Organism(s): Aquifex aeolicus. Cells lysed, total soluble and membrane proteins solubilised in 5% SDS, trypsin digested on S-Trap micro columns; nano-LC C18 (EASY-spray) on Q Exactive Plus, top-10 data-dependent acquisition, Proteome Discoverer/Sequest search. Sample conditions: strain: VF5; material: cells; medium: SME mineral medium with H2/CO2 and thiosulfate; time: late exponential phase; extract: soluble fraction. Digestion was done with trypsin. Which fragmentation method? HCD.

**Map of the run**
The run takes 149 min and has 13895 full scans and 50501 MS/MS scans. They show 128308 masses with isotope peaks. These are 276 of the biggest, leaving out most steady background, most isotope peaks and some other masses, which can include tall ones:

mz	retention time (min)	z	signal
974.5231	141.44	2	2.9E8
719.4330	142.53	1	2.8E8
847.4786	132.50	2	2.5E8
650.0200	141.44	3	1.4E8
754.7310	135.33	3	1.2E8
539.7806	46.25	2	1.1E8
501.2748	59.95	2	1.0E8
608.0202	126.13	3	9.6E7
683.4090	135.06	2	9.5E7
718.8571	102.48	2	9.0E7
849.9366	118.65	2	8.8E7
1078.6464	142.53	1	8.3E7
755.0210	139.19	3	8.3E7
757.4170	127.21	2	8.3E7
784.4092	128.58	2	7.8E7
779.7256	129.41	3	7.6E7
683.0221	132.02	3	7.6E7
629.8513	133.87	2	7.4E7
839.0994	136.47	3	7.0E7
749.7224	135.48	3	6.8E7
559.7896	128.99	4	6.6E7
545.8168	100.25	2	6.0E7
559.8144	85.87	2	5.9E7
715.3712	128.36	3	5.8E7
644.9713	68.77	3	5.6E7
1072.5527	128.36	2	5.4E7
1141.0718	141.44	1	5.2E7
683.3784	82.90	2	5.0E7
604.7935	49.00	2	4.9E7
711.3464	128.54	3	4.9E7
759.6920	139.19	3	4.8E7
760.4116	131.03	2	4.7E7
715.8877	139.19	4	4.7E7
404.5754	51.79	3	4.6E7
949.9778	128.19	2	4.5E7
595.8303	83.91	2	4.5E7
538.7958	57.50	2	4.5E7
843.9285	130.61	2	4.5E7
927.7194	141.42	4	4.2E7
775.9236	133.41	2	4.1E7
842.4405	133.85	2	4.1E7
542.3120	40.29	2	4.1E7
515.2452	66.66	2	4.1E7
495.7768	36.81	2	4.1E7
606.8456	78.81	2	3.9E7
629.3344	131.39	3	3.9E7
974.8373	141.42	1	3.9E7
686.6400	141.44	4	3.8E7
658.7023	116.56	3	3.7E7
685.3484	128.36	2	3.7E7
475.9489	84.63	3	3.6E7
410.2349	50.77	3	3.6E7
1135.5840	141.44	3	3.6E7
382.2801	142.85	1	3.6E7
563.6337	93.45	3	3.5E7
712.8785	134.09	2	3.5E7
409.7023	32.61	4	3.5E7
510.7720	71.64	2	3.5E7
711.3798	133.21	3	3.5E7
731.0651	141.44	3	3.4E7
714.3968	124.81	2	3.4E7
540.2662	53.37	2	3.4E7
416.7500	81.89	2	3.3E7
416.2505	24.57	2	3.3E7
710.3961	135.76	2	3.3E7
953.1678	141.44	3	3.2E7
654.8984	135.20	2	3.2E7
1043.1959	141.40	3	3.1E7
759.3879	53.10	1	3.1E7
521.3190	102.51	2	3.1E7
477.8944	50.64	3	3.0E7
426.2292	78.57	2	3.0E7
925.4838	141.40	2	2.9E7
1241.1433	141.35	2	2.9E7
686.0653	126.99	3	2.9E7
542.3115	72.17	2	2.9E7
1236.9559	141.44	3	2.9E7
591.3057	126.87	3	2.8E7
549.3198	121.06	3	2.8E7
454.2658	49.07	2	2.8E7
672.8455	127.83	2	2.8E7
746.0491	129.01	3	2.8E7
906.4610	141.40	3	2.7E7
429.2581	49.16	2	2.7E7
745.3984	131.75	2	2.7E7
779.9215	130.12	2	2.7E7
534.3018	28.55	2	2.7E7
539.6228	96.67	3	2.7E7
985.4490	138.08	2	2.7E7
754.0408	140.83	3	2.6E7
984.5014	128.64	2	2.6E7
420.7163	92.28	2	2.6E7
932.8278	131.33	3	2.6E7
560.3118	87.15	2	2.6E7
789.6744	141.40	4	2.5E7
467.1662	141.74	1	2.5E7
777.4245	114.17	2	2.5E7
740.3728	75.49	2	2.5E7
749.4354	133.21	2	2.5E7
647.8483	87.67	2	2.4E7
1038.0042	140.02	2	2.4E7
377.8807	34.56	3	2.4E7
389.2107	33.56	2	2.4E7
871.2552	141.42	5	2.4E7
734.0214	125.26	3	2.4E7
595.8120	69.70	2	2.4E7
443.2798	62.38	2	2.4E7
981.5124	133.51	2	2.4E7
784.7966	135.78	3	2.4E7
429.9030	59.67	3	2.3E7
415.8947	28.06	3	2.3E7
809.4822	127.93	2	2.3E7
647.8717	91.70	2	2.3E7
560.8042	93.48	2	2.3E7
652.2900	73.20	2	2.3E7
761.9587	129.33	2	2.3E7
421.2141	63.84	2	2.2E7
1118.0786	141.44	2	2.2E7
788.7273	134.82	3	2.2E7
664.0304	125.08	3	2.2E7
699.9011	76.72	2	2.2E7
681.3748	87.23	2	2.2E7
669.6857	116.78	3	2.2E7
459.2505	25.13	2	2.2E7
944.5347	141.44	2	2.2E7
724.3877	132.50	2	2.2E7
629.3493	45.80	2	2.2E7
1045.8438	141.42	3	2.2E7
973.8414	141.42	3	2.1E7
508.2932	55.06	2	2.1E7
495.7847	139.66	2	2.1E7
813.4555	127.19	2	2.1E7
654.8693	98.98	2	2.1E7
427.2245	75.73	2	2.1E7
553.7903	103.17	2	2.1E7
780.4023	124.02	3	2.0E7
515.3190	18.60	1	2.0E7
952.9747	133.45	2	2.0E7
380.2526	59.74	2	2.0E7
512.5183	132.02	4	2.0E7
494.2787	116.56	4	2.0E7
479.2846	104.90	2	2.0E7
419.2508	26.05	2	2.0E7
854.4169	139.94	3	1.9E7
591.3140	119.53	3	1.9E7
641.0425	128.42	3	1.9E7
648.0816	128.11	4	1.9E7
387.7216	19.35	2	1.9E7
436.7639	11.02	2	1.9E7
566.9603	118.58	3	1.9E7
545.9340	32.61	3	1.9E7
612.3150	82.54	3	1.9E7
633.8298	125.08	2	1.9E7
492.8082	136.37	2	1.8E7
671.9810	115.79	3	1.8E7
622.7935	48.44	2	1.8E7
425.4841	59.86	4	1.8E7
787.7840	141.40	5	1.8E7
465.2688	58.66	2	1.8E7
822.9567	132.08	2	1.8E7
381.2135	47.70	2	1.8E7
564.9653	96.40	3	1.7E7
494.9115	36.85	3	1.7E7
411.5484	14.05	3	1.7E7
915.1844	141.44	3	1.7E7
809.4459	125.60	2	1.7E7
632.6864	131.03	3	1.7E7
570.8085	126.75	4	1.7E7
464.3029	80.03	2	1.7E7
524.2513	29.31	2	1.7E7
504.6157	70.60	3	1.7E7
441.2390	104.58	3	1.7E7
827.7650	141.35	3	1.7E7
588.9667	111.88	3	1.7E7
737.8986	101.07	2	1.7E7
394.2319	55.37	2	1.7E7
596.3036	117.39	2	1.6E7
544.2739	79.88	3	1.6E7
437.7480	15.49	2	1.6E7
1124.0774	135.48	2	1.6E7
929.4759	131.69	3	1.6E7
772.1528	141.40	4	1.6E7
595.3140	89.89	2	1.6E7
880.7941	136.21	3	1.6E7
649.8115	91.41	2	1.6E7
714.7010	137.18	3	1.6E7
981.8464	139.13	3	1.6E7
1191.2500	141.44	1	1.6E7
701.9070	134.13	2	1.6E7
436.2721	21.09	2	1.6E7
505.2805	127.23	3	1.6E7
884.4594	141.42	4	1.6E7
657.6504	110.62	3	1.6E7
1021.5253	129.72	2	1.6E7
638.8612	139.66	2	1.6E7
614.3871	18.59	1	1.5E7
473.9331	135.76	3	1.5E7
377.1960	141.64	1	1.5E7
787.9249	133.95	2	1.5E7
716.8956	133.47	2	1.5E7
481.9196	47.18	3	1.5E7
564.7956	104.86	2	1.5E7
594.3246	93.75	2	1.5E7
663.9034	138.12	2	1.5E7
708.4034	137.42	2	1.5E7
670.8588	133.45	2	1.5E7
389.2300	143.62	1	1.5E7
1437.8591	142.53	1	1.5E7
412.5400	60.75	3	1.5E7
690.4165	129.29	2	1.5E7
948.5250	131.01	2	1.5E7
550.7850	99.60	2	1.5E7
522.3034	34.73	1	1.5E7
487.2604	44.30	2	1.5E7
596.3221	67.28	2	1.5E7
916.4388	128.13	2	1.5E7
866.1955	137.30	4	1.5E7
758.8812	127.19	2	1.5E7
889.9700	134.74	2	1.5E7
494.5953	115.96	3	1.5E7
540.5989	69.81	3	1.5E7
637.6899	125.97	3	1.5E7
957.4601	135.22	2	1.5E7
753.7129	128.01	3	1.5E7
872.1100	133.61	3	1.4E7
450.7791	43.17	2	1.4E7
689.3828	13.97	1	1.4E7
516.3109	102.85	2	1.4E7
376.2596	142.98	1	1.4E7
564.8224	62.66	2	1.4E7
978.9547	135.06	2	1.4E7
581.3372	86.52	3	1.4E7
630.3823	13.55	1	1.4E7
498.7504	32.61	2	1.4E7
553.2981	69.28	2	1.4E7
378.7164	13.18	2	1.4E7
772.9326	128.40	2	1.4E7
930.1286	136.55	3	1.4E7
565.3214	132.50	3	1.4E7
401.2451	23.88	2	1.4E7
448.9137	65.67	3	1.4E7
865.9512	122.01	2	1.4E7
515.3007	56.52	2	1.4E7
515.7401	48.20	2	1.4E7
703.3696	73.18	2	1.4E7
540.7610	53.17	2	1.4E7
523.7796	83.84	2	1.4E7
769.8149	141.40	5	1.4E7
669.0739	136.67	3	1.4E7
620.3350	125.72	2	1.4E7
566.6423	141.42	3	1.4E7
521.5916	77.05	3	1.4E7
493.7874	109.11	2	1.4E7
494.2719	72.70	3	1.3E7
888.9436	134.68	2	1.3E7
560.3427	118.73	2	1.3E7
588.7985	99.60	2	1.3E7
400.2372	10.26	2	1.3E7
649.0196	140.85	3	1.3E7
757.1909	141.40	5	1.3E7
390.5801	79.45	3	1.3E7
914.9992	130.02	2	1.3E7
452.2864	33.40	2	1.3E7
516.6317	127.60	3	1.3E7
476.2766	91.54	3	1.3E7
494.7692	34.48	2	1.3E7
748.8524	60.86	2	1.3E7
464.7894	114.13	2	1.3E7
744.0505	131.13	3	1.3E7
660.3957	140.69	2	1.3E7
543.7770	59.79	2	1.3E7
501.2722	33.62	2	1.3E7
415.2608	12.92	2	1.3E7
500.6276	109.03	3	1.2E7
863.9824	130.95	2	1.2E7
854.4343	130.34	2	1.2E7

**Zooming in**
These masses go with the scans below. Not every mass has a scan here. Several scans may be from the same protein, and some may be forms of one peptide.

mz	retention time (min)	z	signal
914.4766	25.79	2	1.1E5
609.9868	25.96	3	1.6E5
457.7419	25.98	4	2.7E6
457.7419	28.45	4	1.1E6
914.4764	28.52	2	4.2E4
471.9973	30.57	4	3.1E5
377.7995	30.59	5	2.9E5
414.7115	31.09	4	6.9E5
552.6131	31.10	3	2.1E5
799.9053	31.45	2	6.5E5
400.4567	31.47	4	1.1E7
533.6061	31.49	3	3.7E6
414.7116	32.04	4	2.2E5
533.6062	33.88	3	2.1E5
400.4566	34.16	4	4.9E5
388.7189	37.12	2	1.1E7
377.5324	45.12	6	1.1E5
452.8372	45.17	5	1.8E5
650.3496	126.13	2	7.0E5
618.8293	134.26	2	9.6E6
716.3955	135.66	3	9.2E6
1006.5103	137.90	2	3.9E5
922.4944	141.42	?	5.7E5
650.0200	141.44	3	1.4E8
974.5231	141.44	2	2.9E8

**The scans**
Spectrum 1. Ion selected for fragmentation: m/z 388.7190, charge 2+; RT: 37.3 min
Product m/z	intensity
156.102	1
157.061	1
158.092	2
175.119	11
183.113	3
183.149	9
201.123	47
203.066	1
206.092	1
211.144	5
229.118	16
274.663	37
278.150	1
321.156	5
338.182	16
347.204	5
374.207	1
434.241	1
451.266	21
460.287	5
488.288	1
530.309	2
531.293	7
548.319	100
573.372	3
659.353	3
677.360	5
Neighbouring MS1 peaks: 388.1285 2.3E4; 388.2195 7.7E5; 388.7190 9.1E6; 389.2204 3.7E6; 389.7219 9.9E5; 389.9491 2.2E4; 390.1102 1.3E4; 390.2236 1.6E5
Proposed peptide: no peptide assigned

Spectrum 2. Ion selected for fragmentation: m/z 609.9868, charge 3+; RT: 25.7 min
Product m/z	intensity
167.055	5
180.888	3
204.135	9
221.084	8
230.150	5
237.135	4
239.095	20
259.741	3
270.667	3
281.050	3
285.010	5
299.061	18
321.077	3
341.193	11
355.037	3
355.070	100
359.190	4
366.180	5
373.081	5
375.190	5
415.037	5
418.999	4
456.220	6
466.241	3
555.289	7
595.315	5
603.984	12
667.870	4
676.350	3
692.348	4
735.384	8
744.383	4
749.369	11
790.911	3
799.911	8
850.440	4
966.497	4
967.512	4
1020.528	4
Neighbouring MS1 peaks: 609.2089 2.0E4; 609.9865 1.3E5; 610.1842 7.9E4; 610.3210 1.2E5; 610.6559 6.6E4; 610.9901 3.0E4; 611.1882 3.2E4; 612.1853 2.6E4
Proposed peptide: TKEHVNVGTIGHVDHGK (confidence 0.99)
From: Elongation factor Tu (tufA, O66429)
Ion assignments: 204.135 y2+ +GK, 341.193 y3+ +H, 456.220 y4+ +D, 555.289 y5+ +V, 692.348 y6+ +H, 749.369 y7+ +G, 375.190 y7++, 1020.528 y10+ +GTI, 735.384 y14++, 799.911 y15++ +E, 230.150 b2+ +TK, 359.190 b3+ +E, 595.315 b5+ +HV, 966.497 b9+, 744.383 b14++, 366.180 y7-H2O++, 603.984 precursor-H2O+++

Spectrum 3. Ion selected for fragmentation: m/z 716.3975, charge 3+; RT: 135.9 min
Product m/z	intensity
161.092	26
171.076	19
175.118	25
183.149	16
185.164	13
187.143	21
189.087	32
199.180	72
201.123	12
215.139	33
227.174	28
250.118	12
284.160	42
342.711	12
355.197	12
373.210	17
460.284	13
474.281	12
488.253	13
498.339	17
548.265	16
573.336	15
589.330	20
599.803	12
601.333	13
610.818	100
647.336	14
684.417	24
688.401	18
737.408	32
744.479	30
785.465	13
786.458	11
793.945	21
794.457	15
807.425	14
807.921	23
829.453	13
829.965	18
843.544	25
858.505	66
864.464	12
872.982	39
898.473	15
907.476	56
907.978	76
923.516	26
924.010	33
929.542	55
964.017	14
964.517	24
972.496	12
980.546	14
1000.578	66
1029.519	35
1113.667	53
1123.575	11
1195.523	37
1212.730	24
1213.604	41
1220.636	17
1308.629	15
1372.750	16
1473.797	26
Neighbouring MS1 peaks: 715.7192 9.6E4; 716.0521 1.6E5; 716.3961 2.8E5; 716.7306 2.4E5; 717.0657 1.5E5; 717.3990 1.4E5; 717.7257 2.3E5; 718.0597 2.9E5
Proposed peptide: STLTSAITC(cam)VLAAGLVEGGKAK (confidence 0.99)
From: Elongation factor Tu (tufA, O66429)
Ion assignments: 460.284 y5+, 589.330 y6+ +E, 688.401 y7+ +V, 858.505 y9+ +GL, 929.542 y10+ +A, 1000.578 y11+ +A, 1113.667 y12+ +L, 1212.730 y13+ +V, 1372.750 y14+ +C(cam), 1473.797 y15+ +T, 737.408 y15++, 793.945 y16++ +I, 829.453 y17++ +A, 872.982 y18++ +S, 923.516 y19++ +T, 189.087 b2+ +ST, 201.123 y2-NH3+, 864.464 y18-NH3++, 171.076 b2-H2O+, 284.160 b3-H2O+, 161.092 a2+, 373.210 int. LTSA, 924.010 y19++ M+1

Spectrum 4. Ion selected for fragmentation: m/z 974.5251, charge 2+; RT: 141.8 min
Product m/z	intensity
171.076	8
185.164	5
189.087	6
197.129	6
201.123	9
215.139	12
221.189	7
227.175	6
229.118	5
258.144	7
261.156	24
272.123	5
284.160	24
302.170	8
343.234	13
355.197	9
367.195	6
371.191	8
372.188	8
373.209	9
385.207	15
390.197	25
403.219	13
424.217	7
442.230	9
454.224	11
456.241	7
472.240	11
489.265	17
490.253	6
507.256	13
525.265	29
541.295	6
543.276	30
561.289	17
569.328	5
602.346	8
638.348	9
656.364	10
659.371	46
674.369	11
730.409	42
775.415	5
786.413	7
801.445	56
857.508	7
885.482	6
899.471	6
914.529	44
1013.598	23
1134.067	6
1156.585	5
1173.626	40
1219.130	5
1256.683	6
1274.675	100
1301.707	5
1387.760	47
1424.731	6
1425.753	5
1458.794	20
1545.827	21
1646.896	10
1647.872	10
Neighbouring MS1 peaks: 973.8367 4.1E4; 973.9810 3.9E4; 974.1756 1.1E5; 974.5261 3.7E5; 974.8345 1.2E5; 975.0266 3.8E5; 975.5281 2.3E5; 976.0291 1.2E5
Relative to scan 3, this peptide measures about 199.14 Da lighter. Shared peaks include that scan's b2+. Moved by the same mass: scan 3's y5+ to 261.156 (y3+ here), y6+ to 390.197 (y4+ here), y7+ to 489.265 (y5+ here), y9+ to 659.371 (y7+ here), y10+ to 730.409 (y8+ here).
Proposed peptide: STLTSAITC(cam)VLAAGLVEGGK (confidence 0.99)
From: Elongation factor Tu (tufA, O66429)
Ion assignments: 261.156 y3+ +GGK, 390.197 y4+ +E, 489.265 y5+ +V, 602.346 y6+ +L, 659.371 y7+ +G, 730.409 y8+ +A, 801.445 y9+ +A, 914.529 y10+ +L, 1013.598 y11+ +V, 1173.626 y12+ +C(cam), 1274.675 y13+ +T, 1387.760 y14+ +I, 1458.794 y15+ +A, 1545.827 y16+ +S, 189.087 b2+ +ST, 302.170 b3+ +L, 403.219 b4+ +T, 490.253 b5+ +S, 561.289 b6+ +A, 674.369 b7+ +I, 775.415 b8+ +T, 372.188 y4-H2O+, 171.076 b2-H2O+, 284.160 b3-H2O+, 385.207 b4-H2O+, 472.240 b5-H2O+, 543.276 b6-H2O+, 656.364 b7-H2O+, 197.129 int. TL-H2O, 201.123 int. VE-CO, 215.139 int. TL, 229.118 int. VE, 373.209 int. LTSA

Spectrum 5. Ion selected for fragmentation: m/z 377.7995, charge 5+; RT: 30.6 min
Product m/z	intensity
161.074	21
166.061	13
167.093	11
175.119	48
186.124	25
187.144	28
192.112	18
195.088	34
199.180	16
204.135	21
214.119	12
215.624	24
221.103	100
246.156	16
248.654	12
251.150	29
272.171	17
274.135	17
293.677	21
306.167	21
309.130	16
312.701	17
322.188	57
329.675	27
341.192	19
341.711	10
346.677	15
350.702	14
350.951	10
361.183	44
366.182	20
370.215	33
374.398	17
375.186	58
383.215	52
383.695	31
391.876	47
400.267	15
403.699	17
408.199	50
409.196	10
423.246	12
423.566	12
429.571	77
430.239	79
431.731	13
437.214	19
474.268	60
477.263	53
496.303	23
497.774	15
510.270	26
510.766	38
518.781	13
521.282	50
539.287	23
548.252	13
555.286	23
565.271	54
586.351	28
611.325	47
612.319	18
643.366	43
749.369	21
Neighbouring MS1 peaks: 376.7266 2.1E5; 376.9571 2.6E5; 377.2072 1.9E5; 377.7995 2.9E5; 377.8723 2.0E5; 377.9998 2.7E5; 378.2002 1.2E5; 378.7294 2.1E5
Proposed peptide: TKEH(cam)VNVGTIGHVDHGK (confidence 0.30); or TKE(cam)HVNVGTIGHVDHGK (confidence 0.20); or (cam)-TKEHVNVGTIGHVDHGK (confidence 0.10); or TK(cam)EHVNVGTIGHVDHGK (confidence 0.05); or something unlisted (confidence 0.35)
The doubt is over which residue is modified.
From: Elongation factor Tu (tufA, O66429), if the peptide is right
Ion assignments under the best match: 204.135 y2+ +GK, 341.192 y3+ +H, 555.286 y5+ +VD, 346.677 y6++ +H, 749.369 y7+ +G, 375.186 y7++, 431.731 y8++ +I, 510.766 y10++ +GT, 383.695 b6++, 477.263 b13+++, 186.124 y2-H2O+, 366.182 y7-H2O++, 374.398 precursor-NH3^5

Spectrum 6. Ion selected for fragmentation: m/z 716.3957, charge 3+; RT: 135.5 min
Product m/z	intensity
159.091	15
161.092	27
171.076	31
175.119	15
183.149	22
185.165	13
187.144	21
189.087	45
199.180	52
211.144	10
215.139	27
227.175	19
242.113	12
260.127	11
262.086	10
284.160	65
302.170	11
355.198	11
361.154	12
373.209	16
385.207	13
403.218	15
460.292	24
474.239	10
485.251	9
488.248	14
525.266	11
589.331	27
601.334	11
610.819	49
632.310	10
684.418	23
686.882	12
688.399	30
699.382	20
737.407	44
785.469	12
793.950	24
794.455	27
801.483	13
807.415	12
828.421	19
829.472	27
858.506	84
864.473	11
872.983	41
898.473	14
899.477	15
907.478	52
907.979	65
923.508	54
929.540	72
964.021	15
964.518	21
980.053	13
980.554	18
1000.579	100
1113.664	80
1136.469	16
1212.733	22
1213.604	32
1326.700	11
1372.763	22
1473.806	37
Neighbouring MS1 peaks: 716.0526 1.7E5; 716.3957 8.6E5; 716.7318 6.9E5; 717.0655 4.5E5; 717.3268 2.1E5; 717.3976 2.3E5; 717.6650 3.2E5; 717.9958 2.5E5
Same precursor as scan 3 and at about the same time. Shared peaks include scan 3's y13+, y14+, y15+, y15++, y16++, y17++, y18++ and y19++.
Proposed peptide: STLTSAITC(cam)VLAAGLVEGGKAK (confidence 0.99)
From: Elongation factor Tu (tufA, O66429)
Ion assignments: 460.292 y5+, 589.331 y6+ +E, 688.399 y7+ +V, 801.483 y8+ +L, 858.506 y9+ +G, 929.540 y10+ +A, 1000.579 y11+ +A, 1113.664 y12+ +L, 1212.733 y13+ +V, 1372.763 y14+ +C(cam), 686.882 y14++, 1473.806 y15+ +T, 737.407 y15++, 793.950 y16++ +I, 829.472 y17++ +A, 872.983 y18++ +S, 923.508 y19++ +T, 980.053 y20++ +L, 189.087 b2+ +ST, 302.170 b3+ +L, 403.218 b4+ +T, 864.473 y18-NH3++, 171.076 b2-H2O+, 284.160 b3-H2O+, 385.207 b4-H2O+, 161.092 a2+, 187.144 int. TL-CO, 215.139 int. TL, 262.086 int. TC(cam), 361.154 int. TC(cam)V, 373.209 int. LTSA, 474.239 int. ITC(cam)V, 794.455 y16++ M+1, 980.554 y20++ M+1
Looks chimeric with: KGIDFSEDEDWETLFYR/3 at m/z 717.33, with 175.119 y1+, 485.251 y3+, 699.382 y5+, 828.421 y6+, 1136.469 b10+

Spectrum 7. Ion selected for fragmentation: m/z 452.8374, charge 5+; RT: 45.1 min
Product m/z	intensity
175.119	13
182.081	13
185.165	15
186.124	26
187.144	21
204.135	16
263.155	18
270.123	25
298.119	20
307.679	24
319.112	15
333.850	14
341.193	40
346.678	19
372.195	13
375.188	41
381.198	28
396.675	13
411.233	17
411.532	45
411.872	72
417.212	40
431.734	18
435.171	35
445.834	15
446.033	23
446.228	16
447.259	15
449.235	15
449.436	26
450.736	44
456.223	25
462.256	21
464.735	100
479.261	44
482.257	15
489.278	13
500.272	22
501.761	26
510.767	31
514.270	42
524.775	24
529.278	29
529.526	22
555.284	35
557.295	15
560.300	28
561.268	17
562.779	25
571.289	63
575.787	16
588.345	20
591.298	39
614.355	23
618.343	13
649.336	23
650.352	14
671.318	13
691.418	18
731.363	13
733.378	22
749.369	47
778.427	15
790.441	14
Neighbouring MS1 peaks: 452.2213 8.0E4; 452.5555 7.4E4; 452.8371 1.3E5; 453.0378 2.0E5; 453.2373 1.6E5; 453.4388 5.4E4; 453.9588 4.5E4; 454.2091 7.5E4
Relative to scan 2, this peptide measures about 432.21 Da heavier. Recurring here: that scan's y2+, y3+, y4+, y5+, y7+ and y7++.
Proposed peptide: FERTKEHVNVGTIGHVDHGK (confidence 0.99)
From: Elongation factor Tu (tufA, O66429)
Ion assignments: 204.135 y2+ +GK, 341.193 y3+ +H, 456.223 y4+ +D, 555.284 y5+ +V, 346.678 y6++ +H, 749.369 y7+ +G, 375.188 y7++, 431.734 y8++ +I, 482.257 y9++ +T, 510.767 y10++ +G, 560.300 y11++ +V, 464.735 b7++, 514.270 b8++ +V, 571.289 b9++ +N, 381.198 b9+++, 649.336 b11++ +VG, 186.124 y2-H2O+, 731.363 y7-H2O+, 501.761 y10-H2O++, 562.779 b9-NH3++, 449.235 precursor-H2O^5, 449.436 precursor-NH3^5

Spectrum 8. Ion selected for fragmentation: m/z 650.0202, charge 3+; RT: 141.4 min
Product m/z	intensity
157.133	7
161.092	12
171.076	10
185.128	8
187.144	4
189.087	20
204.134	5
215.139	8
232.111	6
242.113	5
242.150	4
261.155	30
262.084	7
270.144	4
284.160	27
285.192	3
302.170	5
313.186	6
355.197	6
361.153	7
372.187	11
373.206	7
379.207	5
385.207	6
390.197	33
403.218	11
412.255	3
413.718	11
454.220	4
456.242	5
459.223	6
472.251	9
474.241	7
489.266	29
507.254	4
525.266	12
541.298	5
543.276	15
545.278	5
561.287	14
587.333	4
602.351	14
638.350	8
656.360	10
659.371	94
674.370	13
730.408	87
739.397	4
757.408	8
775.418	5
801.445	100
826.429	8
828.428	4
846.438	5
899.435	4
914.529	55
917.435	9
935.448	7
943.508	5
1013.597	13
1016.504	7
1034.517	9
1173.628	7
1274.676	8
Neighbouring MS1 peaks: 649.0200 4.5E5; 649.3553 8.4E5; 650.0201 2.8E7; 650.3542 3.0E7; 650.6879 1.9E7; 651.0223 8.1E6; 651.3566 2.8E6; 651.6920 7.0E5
Same neutral mass as scan 4, at another charge and at about the same time. Shared peaks include that scan's y6+, y7+, y8+, y9+, y10+, y11+, y12+ and y13+.
Proposed peptide: STLTSAITC(cam)VLAAGLVEGGK (confidence 0.99)
From: Elongation factor Tu (tufA, O66429)
Ion assignments: 204.134 y2+ +GK, 261.155 y3+ +G, 390.197 y4+ +E, 489.266 y5+ +V, 602.351 y6+ +L, 659.371 y7+ +G, 730.408 y8+ +A, 801.445 y9+ +A, 914.529 y10+ +L, 1013.597 y11+ +V, 1173.628 y12+ +C(cam), 1274.676 y13+ +T, 189.087 b2+ +ST, 302.170 b3+ +L, 403.218 b4+ +T, 561.287 b6+ +SA, 674.370 b7+ +I, 775.418 b8+ +T, 935.448 b9+ +C(cam), 1034.517 b10+ +V, 372.187 y4-H2O+, 171.076 b2-H2O+, 284.160 b3-H2O+, 385.207 b4-H2O+, 543.276 b6-H2O+, 656.360 b7-H2O+, 757.408 b8-H2O+, 917.435 b9-H2O+, 1016.504 b10-H2O+, 161.092 a2+, 157.133 int. AI-CO, 185.128 int. AI, 187.144 int. TL-CO, 215.139 int. TL, 242.150 int. AGL, 262.084 int. TC(cam), 313.186 int. LAAG, 361.153 int. TC(cam)V, 373.206 int. LTSA

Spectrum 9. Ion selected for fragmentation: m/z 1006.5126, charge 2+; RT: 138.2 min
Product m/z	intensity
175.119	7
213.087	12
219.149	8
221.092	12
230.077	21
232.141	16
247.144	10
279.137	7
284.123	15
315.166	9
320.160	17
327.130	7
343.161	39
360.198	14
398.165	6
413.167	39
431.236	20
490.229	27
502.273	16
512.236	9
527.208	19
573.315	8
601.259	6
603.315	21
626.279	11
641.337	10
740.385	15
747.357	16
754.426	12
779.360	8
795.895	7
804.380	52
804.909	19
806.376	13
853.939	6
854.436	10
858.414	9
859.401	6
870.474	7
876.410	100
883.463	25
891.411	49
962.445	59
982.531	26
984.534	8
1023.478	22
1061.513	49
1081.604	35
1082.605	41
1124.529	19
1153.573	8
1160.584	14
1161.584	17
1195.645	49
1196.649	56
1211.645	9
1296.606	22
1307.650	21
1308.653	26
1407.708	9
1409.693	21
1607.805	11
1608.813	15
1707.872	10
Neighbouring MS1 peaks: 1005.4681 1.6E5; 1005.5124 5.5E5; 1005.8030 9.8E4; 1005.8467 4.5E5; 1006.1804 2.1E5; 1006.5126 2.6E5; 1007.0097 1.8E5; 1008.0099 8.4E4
Proposed peptide: no reliable match

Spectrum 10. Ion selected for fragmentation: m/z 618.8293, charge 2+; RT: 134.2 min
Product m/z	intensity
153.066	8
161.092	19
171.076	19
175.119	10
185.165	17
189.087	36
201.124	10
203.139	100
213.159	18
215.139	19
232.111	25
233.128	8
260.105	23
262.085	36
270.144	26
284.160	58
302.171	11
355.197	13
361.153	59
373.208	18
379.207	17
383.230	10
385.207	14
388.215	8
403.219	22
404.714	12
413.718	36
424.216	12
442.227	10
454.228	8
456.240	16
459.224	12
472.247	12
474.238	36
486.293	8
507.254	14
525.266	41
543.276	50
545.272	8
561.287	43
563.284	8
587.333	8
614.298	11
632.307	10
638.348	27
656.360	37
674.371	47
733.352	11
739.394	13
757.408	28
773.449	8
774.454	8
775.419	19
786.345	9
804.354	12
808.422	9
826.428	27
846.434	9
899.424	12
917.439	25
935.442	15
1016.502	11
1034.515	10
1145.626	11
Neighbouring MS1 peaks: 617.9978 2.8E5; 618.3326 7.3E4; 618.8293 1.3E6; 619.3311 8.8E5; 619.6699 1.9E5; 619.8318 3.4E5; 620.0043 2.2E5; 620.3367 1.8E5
Compared with scan 4, the neutral mass is about 711.39 Da lighter. The peaks in common include that scan's b2+, b3+, b4+, b6+, b7+ and b8+. Moved by the same mass: that scan's y10+ to 203.139 (y2+ here), y13+ to 563.284 (y5+ here).
Proposed peptide: STLTSAITC(cam)VLA (confidence 0.99)
From: Elongation factor Tu (tufA, O66429)
Ion assignments: 203.139 y2+ +LA, 563.284 y5+ +TC(cam)V, 189.087 b2+ +ST, 302.171 b3+ +L, 403.219 b4+ +T, 561.287 b6+ +SA, 674.371 b7+ +I, 775.419 b8+ +T, 935.442 b9+ +C(cam), 1034.515 b10+ +V, 545.272 y5-H2O+, 171.076 b2-H2O+, 284.160 b3-H2O+, 385.207 b4-H2O+, 543.276 b6-H2O+, 656.360 b7-H2O+, 757.408 b8-H2O+, 917.439 b9-H2O+, 1016.502 b10-H2O+, 161.092 a2+, 185.165 int. VL-CO, 213.159 int. VL, 215.139 int. TL, 232.111 int. C(cam)V-CO, 260.105 int. C(cam)V, 262.085 int. TC(cam), 361.153 int. TC(cam)V, 373.208 int. LTSA, 474.238 int. ITC(cam)V

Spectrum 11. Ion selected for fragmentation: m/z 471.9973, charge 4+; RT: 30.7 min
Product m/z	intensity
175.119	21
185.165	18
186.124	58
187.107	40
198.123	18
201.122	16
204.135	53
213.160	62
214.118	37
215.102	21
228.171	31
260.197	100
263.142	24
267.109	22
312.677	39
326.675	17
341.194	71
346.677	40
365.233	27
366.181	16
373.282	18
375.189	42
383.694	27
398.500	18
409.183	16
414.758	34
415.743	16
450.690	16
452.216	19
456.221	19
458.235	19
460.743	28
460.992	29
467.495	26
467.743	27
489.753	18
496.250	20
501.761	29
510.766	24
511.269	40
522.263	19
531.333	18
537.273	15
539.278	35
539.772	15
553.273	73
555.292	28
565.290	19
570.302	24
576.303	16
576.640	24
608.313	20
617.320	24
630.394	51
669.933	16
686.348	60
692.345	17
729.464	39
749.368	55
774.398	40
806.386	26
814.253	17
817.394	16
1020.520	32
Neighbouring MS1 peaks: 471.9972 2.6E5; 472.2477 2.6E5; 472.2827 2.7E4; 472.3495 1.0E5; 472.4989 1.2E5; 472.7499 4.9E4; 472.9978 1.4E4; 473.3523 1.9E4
Proposed peptide: (cam)-TKEHVNVGTIGHVDHGK (confidence 0.35); or TKEH(cam)VNVGTIGHVDHGK (confidence 0.25); or TKE(cam)HVNVGTIGHVDHGK (confidence 0.20); or TK(cam)EHVNVGTIGHVDHGK (confidence 0.05)
The doubt is over which residue is modified.
From: Elongation factor Tu (tufA, O66429)
Ion assignments under the best match: 204.135 y2+ +GK, 341.194 y3+ +H, 456.221 y4+ +D, 555.292 y5+ +V, 692.345 y6+ +H, 346.677 y6++, 749.368 y7+ +G, 375.189 y7++, 1020.520 y10+ +GTI, 510.766 y10++, 617.320 y12++ +NV, 576.303 y16+++, 553.273 b4+, 326.675 b5++ +V, 383.694 b6++ +N, 186.124 y2-H2O+, 187.107 y2-NH3+, 537.273 y5-H2O+, 366.181 y7-H2O++, 501.761 y10-H2O++, 608.313 y12-H2O++, 467.495 precursor-H2O++++, 467.743 precursor-NH3++++, 409.183 int. GHVD, 576.640 y16+++ M+1

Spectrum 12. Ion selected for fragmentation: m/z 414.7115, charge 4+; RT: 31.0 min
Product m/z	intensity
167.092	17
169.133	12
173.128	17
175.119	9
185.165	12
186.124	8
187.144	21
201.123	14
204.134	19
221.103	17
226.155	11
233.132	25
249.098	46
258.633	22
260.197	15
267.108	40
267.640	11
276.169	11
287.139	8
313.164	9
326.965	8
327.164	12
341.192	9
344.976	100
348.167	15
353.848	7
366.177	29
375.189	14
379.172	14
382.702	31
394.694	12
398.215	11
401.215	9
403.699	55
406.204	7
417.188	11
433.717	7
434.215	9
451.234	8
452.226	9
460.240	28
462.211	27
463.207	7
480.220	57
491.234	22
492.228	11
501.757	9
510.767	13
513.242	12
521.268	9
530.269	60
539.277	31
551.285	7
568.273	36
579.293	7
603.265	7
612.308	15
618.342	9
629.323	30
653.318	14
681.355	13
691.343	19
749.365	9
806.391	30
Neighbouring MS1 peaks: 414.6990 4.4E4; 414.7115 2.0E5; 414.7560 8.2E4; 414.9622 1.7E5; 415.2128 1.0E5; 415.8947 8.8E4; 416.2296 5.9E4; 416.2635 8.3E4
Proposed peptide: EHVNVGTIGHVDH(cam)GK (confidence 0.40); or EHVNVGTIGHVD(cam)HGK (confidence 0.35); or something unlisted (confidence 0.25)
The doubt is over which residue is modified.
From: Elongation factor Tu (tufA, O66429), if the peptide is right
Ion assignments under the best match: 204.134 y2+ +GK, 398.215 y3+ +H(cam), 513.242 y4+ +D, 612.308 y5+ +V, 749.365 y6+ +H, 375.189 y6++, 806.391 y7+ +G, 403.699 y7++, 460.240 y8++ +I, 510.767 y9++ +T, 539.277 y10++ +G, 267.108 b2+ +EH, 366.177 b3+ +V, 480.220 b4+ +N, 579.293 b5+ +V, 186.124 y2-H2O+, 394.694 y7-H2O++, 451.234 y8-H2O++, 501.757 y9-H2O++, 530.269 y10-H2O++, 249.098 b2-H2O+, 348.167 b3-H2O+, 462.211 b4-H2O+, 452.226 a4+

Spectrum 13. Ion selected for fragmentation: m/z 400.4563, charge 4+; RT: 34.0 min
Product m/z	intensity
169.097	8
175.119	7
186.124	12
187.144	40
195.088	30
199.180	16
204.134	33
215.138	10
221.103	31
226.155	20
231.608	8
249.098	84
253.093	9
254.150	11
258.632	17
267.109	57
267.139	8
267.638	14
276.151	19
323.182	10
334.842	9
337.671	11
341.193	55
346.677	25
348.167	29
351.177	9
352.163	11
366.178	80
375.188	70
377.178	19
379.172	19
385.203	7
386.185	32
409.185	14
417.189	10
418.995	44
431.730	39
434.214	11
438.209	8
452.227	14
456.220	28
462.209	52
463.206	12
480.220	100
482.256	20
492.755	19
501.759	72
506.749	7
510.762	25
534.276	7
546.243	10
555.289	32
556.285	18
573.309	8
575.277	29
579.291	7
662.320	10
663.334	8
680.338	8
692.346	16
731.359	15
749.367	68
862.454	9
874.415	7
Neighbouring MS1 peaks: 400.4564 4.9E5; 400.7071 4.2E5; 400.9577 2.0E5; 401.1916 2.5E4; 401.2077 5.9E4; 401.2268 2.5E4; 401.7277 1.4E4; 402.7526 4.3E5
Against scan 2, the neutral mass is about 229.14 Da lighter. Shared peaks include that scan's y2+, y3+, y4+, y5+, y6+, y7+ and y7++. Shifted by that mass: that scan's b5+ to 366.178 (b3+ here).
Proposed peptide: EHVNVGTIGHVDHGK (confidence 0.99)
From: Elongation factor Tu (tufA, O66429)
Ion assignments: 204.134 y2+ +GK, 341.193 y3+ +H, 456.220 y4+ +D, 555.289 y5+ +V, 692.346 y6+ +H, 346.677 y6++, 749.367 y7+ +G, 375.188 y7++, 862.454 y8+ +I, 431.730 y8++, 482.256 y9++ +T, 510.762 y10++ +G, 267.109 b2+ +EH, 366.178 b3+ +V, 480.220 b4+ +N, 579.291 b5+ +V, 186.124 y2-H2O+, 323.182 y3-H2O+, 438.209 y4-H2O+, 337.671 y6-H2O++, 731.359 y7-H2O+, 501.759 y10-H2O++, 249.098 b2-H2O+, 348.167 b3-H2O+, 462.209 b4-H2O+, 231.608 b4-H2O++, 452.227 a4+, 187.144 int. TI-CO, 195.088 int. GH, 215.138 int. TI, 253.093 int. DH, 351.177 int. HVN, 352.163 int. HVD, 409.185 int. GHVD

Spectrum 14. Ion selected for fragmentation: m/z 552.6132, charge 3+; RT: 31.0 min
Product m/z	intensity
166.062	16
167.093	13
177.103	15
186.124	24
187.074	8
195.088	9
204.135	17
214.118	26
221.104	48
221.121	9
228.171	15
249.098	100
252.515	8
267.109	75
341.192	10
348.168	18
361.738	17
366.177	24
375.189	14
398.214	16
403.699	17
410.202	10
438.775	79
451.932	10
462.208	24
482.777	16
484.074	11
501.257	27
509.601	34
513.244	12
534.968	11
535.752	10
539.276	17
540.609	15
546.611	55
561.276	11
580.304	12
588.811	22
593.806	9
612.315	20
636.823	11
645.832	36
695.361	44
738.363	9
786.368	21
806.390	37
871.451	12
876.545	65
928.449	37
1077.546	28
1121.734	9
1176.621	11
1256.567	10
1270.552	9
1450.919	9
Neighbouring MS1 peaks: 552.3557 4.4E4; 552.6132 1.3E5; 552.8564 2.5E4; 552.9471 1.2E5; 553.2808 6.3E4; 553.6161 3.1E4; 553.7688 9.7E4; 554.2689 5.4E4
Compared with scan 13, this peptide measures about 57.02 Da heavier. The peaks in common include scan 13's b2+, b3+ and y2+. Moved by the same mass, divided by the ion's charge: that scan's y3+ to 398.214, y4+ to 513.244, y5+ to 612.315, y6++ to 375.189, y7+ to 806.390.
Proposed peptide: EHVNVGTIGHVDH(cam)GK (confidence 0.55); or EHVNVGTIGHVD(cam)HGK (confidence 0.15); or something unlisted (confidence 0.30)
The doubt is over which residue is modified.
From: Elongation factor Tu (tufA, O66429), if the peptide is right
Ion assignments under the best match: 204.135 y2+ +GK, 398.214 y3+ +H(cam), 513.244 y4+ +D, 612.315 y5+ +V, 375.189 y6++ +H, 806.390 y7+ +G, 403.699 y7++, 1077.546 y10+ +GTI, 539.276 y10++, 1176.621 y11+ +V, 588.811 y11++, 645.832 y12++ +N, 695.361 y13++ +V, 509.601 y14+++ +H, 267.109 b2+ +EH, 366.177 b3+ +V, 186.124 y2-H2O+, 636.823 y12-H2O++, 249.098 b2-H2O+, 348.168 b3-H2O+, 462.208 b4-H2O+, 561.276 b5-H2O+, 546.611 precursor-H2O+++, 167.093 int. GH-CO, 195.088 int. GH, 214.118 int. VN

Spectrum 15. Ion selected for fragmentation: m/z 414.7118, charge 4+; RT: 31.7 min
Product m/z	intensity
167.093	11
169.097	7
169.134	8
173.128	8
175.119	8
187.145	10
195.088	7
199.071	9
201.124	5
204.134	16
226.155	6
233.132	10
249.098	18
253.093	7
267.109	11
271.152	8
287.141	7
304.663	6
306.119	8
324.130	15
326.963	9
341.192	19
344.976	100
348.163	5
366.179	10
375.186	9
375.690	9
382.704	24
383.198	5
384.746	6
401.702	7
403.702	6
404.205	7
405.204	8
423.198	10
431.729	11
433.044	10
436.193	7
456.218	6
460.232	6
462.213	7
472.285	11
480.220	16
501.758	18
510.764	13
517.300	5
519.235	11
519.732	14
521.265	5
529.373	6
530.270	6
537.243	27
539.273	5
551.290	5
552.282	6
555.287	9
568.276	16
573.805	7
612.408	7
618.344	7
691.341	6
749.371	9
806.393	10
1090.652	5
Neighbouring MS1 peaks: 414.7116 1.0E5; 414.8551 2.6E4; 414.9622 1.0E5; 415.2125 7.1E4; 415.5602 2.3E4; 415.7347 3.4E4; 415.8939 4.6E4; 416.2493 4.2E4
Against scan 13, this peptide measures about 57.02 Da heavier. Shared peaks include scan 13's b2+, b3+, b4+, y2+, y3+, y4+ and y5+. Shifted by that mass, divided by the ion's charge: scan 13's y6+ to 749.371, y6++ to 375.186, y7+ to 806.393, y7++ to 403.702, y8++ to 460.232.
Proposed peptide: EHVNVGTIGH(cam)VDHGK (confidence 0.60); or (cam)-EHVNVGTIGHVDHGK (confidence 0.10); or something unlisted (confidence 0.30)
The doubt is over which residue is modified.
From: Elongation factor Tu (tufA, O66429), if the peptide is right
Ion assignments under the best match: 204.134 y2+ +GK, 341.192 y3+ +H, 456.218 y4+ +D, 555.287 y5+ +V, 749.371 y6+ +H(cam), 375.186 y6++, 806.393 y7+ +G, 403.702 y7++, 460.232 y8++ +I, 510.764 y9++ +T, 539.273 y10++ +G, 267.109 b2+ +EH, 366.179 b3+ +V, 480.220 b4+ +N, 501.758 y9-H2O++, 530.270 y10-H2O++, 249.098 b2-H2O+, 348.163 b3-H2O+, 462.213 b4-H2O+, 404.205 y7++ M+1

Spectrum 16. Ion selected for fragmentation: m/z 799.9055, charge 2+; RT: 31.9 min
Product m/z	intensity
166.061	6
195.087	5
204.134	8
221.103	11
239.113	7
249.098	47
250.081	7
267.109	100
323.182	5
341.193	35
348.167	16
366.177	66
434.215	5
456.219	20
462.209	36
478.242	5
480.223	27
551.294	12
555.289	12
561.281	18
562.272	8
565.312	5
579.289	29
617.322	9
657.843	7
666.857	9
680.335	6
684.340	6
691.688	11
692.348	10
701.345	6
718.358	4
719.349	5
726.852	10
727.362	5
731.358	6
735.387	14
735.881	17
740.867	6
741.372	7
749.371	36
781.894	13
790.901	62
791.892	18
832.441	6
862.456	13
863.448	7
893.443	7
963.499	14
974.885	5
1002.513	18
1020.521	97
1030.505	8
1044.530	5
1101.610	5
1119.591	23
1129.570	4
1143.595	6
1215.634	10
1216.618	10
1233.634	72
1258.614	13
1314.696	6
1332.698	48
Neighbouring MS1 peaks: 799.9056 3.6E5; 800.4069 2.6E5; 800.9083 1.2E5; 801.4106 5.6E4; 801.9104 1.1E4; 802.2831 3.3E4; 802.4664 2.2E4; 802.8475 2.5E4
Same neutral mass as scan 13, at another charge, but 2 min earlier. Shared peaks include that scan's b5+, y2+, y3+, y4+, y5+, y6+, y7+ and y8+.
Proposed peptide: EHVNVGTIGHVDHGK (confidence 0.99)
From: Elongation factor Tu (tufA, O66429)
Ion assignments: 204.134 y2+ +GK, 341.193 y3+ +H, 456.219 y4+ +D, 555.289 y5+ +V, 692.348 y6+ +H, 749.371 y7+ +G, 862.456 y8+ +I, 963.499 y9+ +T, 1020.521 y10+ +G, 1119.591 y11+ +V, 1233.634 y12+ +N, 617.322 y12++, 1332.698 y13+ +V, 666.857 y13++, 735.387 y14++ +H, 267.109 b2+ +EH, 366.177 b3+ +V, 480.223 b4+ +N, 579.289 b5+ +V, 1044.530 b10+, 1143.595 b11+ +V, 1258.614 b12+ +D, 726.852 b14++ +HG, 323.182 y3-H2O+, 731.358 y7-H2O+, 1002.513 y10-H2O+, 551.294 y11-H2O++, 1215.634 y12-H2O+, 1216.618 y12-NH3+, 1314.696 y13-H2O+, 657.843 y13-H2O++, 249.098 b2-H2O+, 348.167 b3-H2O+, 462.209 b4-H2O+, 561.281 b5-H2O+, 719.349 b7-H2O+, 832.441 b8-H2O+, 239.113 a2+, 790.901 precursor-H2O++, 195.087 int. GH

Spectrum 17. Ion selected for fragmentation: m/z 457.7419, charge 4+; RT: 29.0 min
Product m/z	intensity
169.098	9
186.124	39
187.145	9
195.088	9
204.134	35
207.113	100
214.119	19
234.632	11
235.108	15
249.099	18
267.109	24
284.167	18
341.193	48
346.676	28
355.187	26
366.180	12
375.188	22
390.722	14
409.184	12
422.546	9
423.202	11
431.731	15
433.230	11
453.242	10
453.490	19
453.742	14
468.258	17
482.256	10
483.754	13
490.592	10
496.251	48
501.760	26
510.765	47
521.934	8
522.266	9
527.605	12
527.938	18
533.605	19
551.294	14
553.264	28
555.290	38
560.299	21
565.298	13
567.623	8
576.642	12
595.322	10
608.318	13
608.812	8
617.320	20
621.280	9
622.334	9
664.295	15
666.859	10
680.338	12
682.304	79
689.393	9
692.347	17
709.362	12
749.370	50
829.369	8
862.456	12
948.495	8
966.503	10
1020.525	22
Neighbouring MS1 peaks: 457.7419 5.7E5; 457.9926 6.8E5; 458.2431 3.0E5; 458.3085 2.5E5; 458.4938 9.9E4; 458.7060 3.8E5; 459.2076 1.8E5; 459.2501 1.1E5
Same neutral mass as scan 2, at another charge, but 3 min later. Recurring here: that scan's b9+, y2+, y3+, y5+, y6+, y7+, y7++ and y10+.
Proposed peptide: TKEHVNVGTIGHVDHGK (confidence 0.99)
From: Elongation factor Tu (tufA, O66429)
Ion assignments: 204.134 y2+ +GK, 341.193 y3+ +H, 555.290 y5+ +VD, 692.347 y6+ +H, 346.676 y6++, 749.370 y7+ +G, 375.188 y7++, 862.456 y8+ +I, 431.731 y8++, 482.256 y9++ +T, 1020.525 y10+ +G, 510.765 y10++, 560.299 y11++ +V, 617.320 y12++ +N, 666.859 y13++ +V, 490.592 y14+++ +H, 533.605 y15+++ +E, 496.251 b4+, 595.322 b5+ +V, 709.362 b6+ +N, 355.187 b6++, 433.230 b8++ +VG, 966.503 b9+ +T, 483.754 b9++, 186.124 y2-H2O+, 366.180 y7-H2O++, 501.760 y10-H2O++, 551.294 y11-H2O++, 608.318 y12-H2O++, 608.812 y12-NH3++, 948.495 b9-H2O+, 468.258 a4+, 453.242 precursor-H2O++++, 453.490 precursor-NH3++++, 195.088 int. GH, 214.119 int. VN, 249.099 int. EH-H2O, 267.109 int. EH, 409.184 int. GHVD, 453.742 precursor-NH3++++ M+1

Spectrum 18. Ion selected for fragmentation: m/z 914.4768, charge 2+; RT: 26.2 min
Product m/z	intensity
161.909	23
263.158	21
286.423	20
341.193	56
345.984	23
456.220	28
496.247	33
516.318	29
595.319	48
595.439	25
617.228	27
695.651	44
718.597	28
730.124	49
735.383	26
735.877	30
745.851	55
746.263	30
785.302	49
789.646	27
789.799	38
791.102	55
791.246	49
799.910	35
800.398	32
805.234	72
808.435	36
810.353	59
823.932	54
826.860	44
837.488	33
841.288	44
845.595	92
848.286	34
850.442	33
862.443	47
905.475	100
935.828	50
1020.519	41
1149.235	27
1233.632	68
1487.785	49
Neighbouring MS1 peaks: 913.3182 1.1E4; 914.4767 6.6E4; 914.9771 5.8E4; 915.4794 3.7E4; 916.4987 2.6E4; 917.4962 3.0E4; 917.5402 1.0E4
Same neutral mass as scan 2, at another charge and at about the same time. Recurring here: scan 2's b5+, y3+, y4+, y10+, y14++ and y15++.
Proposed peptide: TKEHVNVGTIGHVDHGK (confidence 0.99)
From: Elongation factor Tu (tufA, O66429)
Ion assignments: 341.193 y3+ +HGK, 456.220 y4+ +D, 862.443 y8+, 1020.519 y10+ +GT, 1233.632 y12+ +NV, 735.383 y14++ +HV, 799.910 y15++ +E, 496.247 b4+, 595.319 b5+ +V, 808.435 b7+ +NV, 735.877 b14-NH3++, 905.475 precursor-H2O++

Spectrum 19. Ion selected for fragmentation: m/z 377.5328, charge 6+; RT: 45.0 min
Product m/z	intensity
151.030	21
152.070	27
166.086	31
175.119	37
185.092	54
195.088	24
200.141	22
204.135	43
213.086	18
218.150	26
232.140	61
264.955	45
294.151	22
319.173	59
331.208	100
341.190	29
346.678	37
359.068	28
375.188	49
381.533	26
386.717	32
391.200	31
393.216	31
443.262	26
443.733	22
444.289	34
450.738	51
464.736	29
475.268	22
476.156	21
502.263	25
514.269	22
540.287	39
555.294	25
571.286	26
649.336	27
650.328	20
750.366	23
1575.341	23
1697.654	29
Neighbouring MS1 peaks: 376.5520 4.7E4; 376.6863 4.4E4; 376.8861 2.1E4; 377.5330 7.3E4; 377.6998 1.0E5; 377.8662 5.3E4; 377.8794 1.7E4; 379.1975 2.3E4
Same neutral mass as scan 7, in a different charge state and at about the same time. Recurring here: that scan's b8++, b9++, b11++, y2+, y3+, y5+, y6++ and y7++.
Proposed peptide: FERTKEHVNVGTIGHVDHGK (confidence 0.90)
From: Elongation factor Tu (tufA, O66429)
Ion assignments: 204.135 y2+ +GK, 341.190 y3+ +H, 555.294 y5+ +VD, 346.678 y6++ +H, 375.188 y7++ +G, 464.736 b7++, 514.269 b8++ +V, 571.286 b9++ +N, 649.336 b11++ +VG

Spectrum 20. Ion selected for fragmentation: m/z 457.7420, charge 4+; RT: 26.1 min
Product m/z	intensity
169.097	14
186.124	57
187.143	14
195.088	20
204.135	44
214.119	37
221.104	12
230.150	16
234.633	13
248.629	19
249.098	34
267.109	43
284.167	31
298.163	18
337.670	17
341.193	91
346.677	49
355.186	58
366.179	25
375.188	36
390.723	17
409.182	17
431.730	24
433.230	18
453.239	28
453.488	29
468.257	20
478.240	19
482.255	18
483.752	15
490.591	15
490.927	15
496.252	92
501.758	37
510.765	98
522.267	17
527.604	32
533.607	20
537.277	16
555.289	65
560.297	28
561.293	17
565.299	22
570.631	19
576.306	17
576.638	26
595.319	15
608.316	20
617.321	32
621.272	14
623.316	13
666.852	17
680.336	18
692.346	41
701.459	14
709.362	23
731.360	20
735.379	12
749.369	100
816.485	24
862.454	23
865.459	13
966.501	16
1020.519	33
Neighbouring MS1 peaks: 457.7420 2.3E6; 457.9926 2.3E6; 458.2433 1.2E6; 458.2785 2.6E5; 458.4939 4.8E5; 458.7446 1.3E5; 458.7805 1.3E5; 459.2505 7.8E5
Same neutral mass as scan 18, at another charge and at about the same time. Recurring here: that scan's b4+, b5+, y3+, y8+, y10+ and y14++.
Proposed peptide: TKEHVNVGTIGHVDHGK (confidence 0.99)
From: Elongation factor Tu (tufA, O66429)
Ion assignments: 204.135 y2+ +GK, 341.193 y3+ +H, 555.289 y5+ +VD, 692.346 y6+ +H, 346.677 y6++, 749.369 y7+ +G, 375.188 y7++, 862.454 y8+ +I, 431.730 y8++, 482.255 y9++ +T, 1020.519 y10+ +G, 510.765 y10++, 560.297 y11++ +V, 617.321 y12++ +N, 666.852 y13++ +V, 735.379 y14++ +H, 490.591 y14+++, 533.607 y15+++ +E, 576.306 y16+++ +K, 230.150 b2+ +TK, 496.252 b4+ +EH, 248.629 b4++, 595.319 b5+ +V, 298.163 b5++, 709.362 b6+ +N, 355.186 b6++, 865.459 b8+ +VG, 433.230 b8++, 966.501 b9+ +T, 483.752 b9++, 561.293 b16+++, 186.124 y2-H2O+, 537.277 y5-H2O+, 337.670 y6-H2O++, 731.360 y7-H2O+, 366.179 y7-H2O++, 501.758 y10-H2O++, 608.316 y12-H2O++, 478.240 b4-H2O+, 468.257 a4+, 453.239 precursor-H2O++++, 453.488 precursor-NH3++++, 195.088 int. GH, 214.119 int. VN, 249.098 int. EH-H2O, 267.109 int. EH, 409.182 int. GHVD, 490.927 y14+++ M+1, 576.638 y16+++ M+1

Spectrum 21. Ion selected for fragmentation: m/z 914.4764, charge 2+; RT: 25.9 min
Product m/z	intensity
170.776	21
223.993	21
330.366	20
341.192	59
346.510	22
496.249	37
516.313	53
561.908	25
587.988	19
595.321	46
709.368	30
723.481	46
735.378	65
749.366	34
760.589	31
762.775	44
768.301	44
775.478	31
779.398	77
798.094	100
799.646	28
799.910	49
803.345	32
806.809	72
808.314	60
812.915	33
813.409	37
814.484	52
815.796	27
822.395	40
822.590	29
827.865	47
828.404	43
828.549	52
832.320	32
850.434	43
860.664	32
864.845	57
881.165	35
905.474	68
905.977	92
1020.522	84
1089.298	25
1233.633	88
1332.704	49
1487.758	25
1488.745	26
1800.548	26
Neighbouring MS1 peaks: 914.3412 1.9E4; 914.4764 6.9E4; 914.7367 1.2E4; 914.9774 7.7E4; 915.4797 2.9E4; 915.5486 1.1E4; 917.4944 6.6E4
Same neutral mass as scan 17, at another charge, but 3 min earlier. Recurring here: that scan's b4+, b5+, b6+, y3+, y7+ and y10+.
Proposed peptide: TKEHVNVGTIGHVDHGK (confidence 0.99)
From: Elongation factor Tu (tufA, O66429)
Ion assignments: 341.192 y3+ +HGK, 749.366 y7+, 1020.522 y10+ +GTI, 1233.633 y12+ +NV, 1332.704 y13+ +V, 735.378 y14++ +H, 799.910 y15++ +E, 496.249 b4+, 595.321 b5+ +V, 709.368 b6+ +N, 1487.758 b14+, 812.915 b15++ +H, 905.474 precursor-H2O++, 905.977 precursor-NH3++

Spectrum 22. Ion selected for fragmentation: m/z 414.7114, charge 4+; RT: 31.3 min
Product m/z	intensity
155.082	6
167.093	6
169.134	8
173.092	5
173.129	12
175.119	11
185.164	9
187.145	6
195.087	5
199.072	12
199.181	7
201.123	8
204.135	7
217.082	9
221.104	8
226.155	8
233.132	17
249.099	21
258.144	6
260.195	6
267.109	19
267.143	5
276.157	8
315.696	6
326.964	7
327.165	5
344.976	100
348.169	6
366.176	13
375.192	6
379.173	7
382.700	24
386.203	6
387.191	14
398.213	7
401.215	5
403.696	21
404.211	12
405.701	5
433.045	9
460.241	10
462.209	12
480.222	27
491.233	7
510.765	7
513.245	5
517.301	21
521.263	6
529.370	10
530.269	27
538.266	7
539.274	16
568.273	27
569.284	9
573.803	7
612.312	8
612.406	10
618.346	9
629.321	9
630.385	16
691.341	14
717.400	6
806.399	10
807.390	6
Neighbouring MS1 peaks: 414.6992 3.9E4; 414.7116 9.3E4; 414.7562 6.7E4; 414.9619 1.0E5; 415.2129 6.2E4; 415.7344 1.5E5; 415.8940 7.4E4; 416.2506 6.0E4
Relative to scan 16, this peptide measures about 57.02 Da heavier. Shared peaks include that scan's b2+, b3+, b4+ and y2+. Shifted by that mass: that scan's y3+ to 398.213, y4+ to 513.245, y5+ to 612.312, y7+ to 806.399.
Proposed peptide: EHVNVGTIGHVDH(cam)GK (confidence 0.65); or EHVNVGTIGHVD(cam)HGK (confidence 0.05); or something unlisted (confidence 0.30)
The doubt is over which residue is modified.
From: Elongation factor Tu (tufA, O66429), if the peptide is right
Ion assignments under the best match: 204.135 y2+ +GK, 398.213 y3+ +H(cam), 513.245 y4+ +D, 612.312 y5+ +V, 375.192 y6++ +H, 806.399 y7+ +G, 403.696 y7++, 460.241 y8++ +I, 510.765 y9++ +T, 539.274 y10++ +G, 267.109 b2+ +EH, 366.176 b3+ +V, 480.222 b4+ +N, 530.269 y10-H2O++, 249.099 b2-H2O+, 348.169 b3-H2O+, 462.209 b4-H2O+, 258.144 int. VGT

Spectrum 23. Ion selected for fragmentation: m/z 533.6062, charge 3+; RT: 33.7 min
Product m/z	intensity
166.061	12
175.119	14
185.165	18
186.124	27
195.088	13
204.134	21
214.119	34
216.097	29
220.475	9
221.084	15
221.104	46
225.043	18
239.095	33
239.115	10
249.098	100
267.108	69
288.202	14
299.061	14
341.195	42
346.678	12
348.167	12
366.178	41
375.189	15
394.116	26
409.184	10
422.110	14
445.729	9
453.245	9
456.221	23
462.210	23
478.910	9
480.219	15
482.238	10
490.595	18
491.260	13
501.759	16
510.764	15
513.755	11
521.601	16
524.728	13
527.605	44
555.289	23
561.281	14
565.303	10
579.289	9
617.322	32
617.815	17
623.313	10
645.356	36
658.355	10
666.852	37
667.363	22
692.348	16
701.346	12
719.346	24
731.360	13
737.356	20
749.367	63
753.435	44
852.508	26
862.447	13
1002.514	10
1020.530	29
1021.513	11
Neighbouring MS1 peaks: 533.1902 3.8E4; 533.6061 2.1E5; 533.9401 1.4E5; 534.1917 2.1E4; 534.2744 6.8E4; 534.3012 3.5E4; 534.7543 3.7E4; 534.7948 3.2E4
The same neutral mass as scan 16, at another charge, but 2 min later. The peaks in common include that scan's y4+, y5+, y6+, y7+, y8+, y10+, y12++ and y13++.
Proposed peptide: EHVNVGTIGHVDHGK (confidence 0.99)
From: Elongation factor Tu (tufA, O66429)
Ion assignments: 204.134 y2+ +GK, 341.195 y3+ +H, 456.221 y4+ +D, 555.289 y5+ +V, 692.348 y6+ +H, 346.678 y6++, 749.367 y7+ +G, 375.189 y7++, 862.447 y8+ +I, 1020.530 y10+ +GT, 510.764 y10++, 617.322 y12++ +NV, 666.852 y13++ +V, 490.595 y14+++ +H, 267.108 b2+ +EH, 366.178 b3+ +V, 480.219 b4+ +N, 579.289 b5+ +V, 737.356 b7+ +GT, 186.124 y2-H2O+, 731.360 y7-H2O+, 1002.514 y10-H2O+, 501.759 y10-H2O++, 249.098 b2-H2O+, 348.167 b3-H2O+, 462.210 b4-H2O+, 561.281 b5-H2O+, 719.346 b7-H2O+, 513.755 b10-H2O++, 239.115 a2+, 527.605 precursor-H2O+++, 195.088 int. GH, 214.119 int. VN, 409.184 int. GHVD

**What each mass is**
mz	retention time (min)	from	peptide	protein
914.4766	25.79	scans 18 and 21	TKEHVNVGTIGHVDHGK	tufA
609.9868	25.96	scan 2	TKEHVNVGTIGHVDHGK	tufA
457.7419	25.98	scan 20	TKEHVNVGTIGHVDHGK	tufA
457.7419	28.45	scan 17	TKEHVNVGTIGHVDHGK	tufA
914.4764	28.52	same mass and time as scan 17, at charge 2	TKEHVNVGTIGHVDHGK	tufA
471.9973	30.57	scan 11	(cam)-TKEHVNVGTIGHVDHGK (site uncertain)	tufA
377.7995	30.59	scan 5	TKEH(cam)VNVGTIGHVDHGK (only a guess)	tufA, if the peptide is right
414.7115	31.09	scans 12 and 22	EHVNVGTIGHVDH(cam)GK (uncertain)	tufA, if the peptide is right
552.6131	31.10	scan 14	EHVNVGTIGHVDH(cam)GK (uncertain)	tufA, if the peptide is right
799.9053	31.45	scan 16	EHVNVGTIGHVDHGK	tufA
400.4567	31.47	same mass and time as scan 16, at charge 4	EHVNVGTIGHVDHGK	tufA
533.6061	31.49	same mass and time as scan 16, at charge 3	EHVNVGTIGHVDHGK	tufA
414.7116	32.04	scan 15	EHVNVGTIGH(cam)VDHGK (uncertain)	tufA, if the peptide is right
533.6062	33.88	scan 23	EHVNVGTIGHVDHGK	tufA
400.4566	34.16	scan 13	EHVNVGTIGHVDHGK	tufA
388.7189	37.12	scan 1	unlabelled	-
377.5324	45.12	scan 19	FERTKEHVNVGTIGHVDHGK	tufA
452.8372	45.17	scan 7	FERTKEHVNVGTIGHVDHGK	tufA
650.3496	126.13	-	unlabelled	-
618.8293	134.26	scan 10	STLTSAITC(cam)VLA	tufA
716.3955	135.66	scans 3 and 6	STLTSAITC(cam)VLAAGLVEGGKAK	tufA
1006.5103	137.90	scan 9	unlabelled	-
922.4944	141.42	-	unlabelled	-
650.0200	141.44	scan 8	STLTSAITC(cam)VLAAGLVEGGK	tufA
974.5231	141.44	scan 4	STLTSAITC(cam)VLAAGLVEGGK	tufA

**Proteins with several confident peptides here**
- Scans 2, 3, 4, 6, 7, 8, 10, 11, 13, 16, 17, 18, 19, 20, 21 and 23: 6 peptides of Elongation factor Tu (tufA, O66429). These scans cover residues 6-47 of its 405 residues. Scans 5, 12, 14, 15 and 22 may belong here too.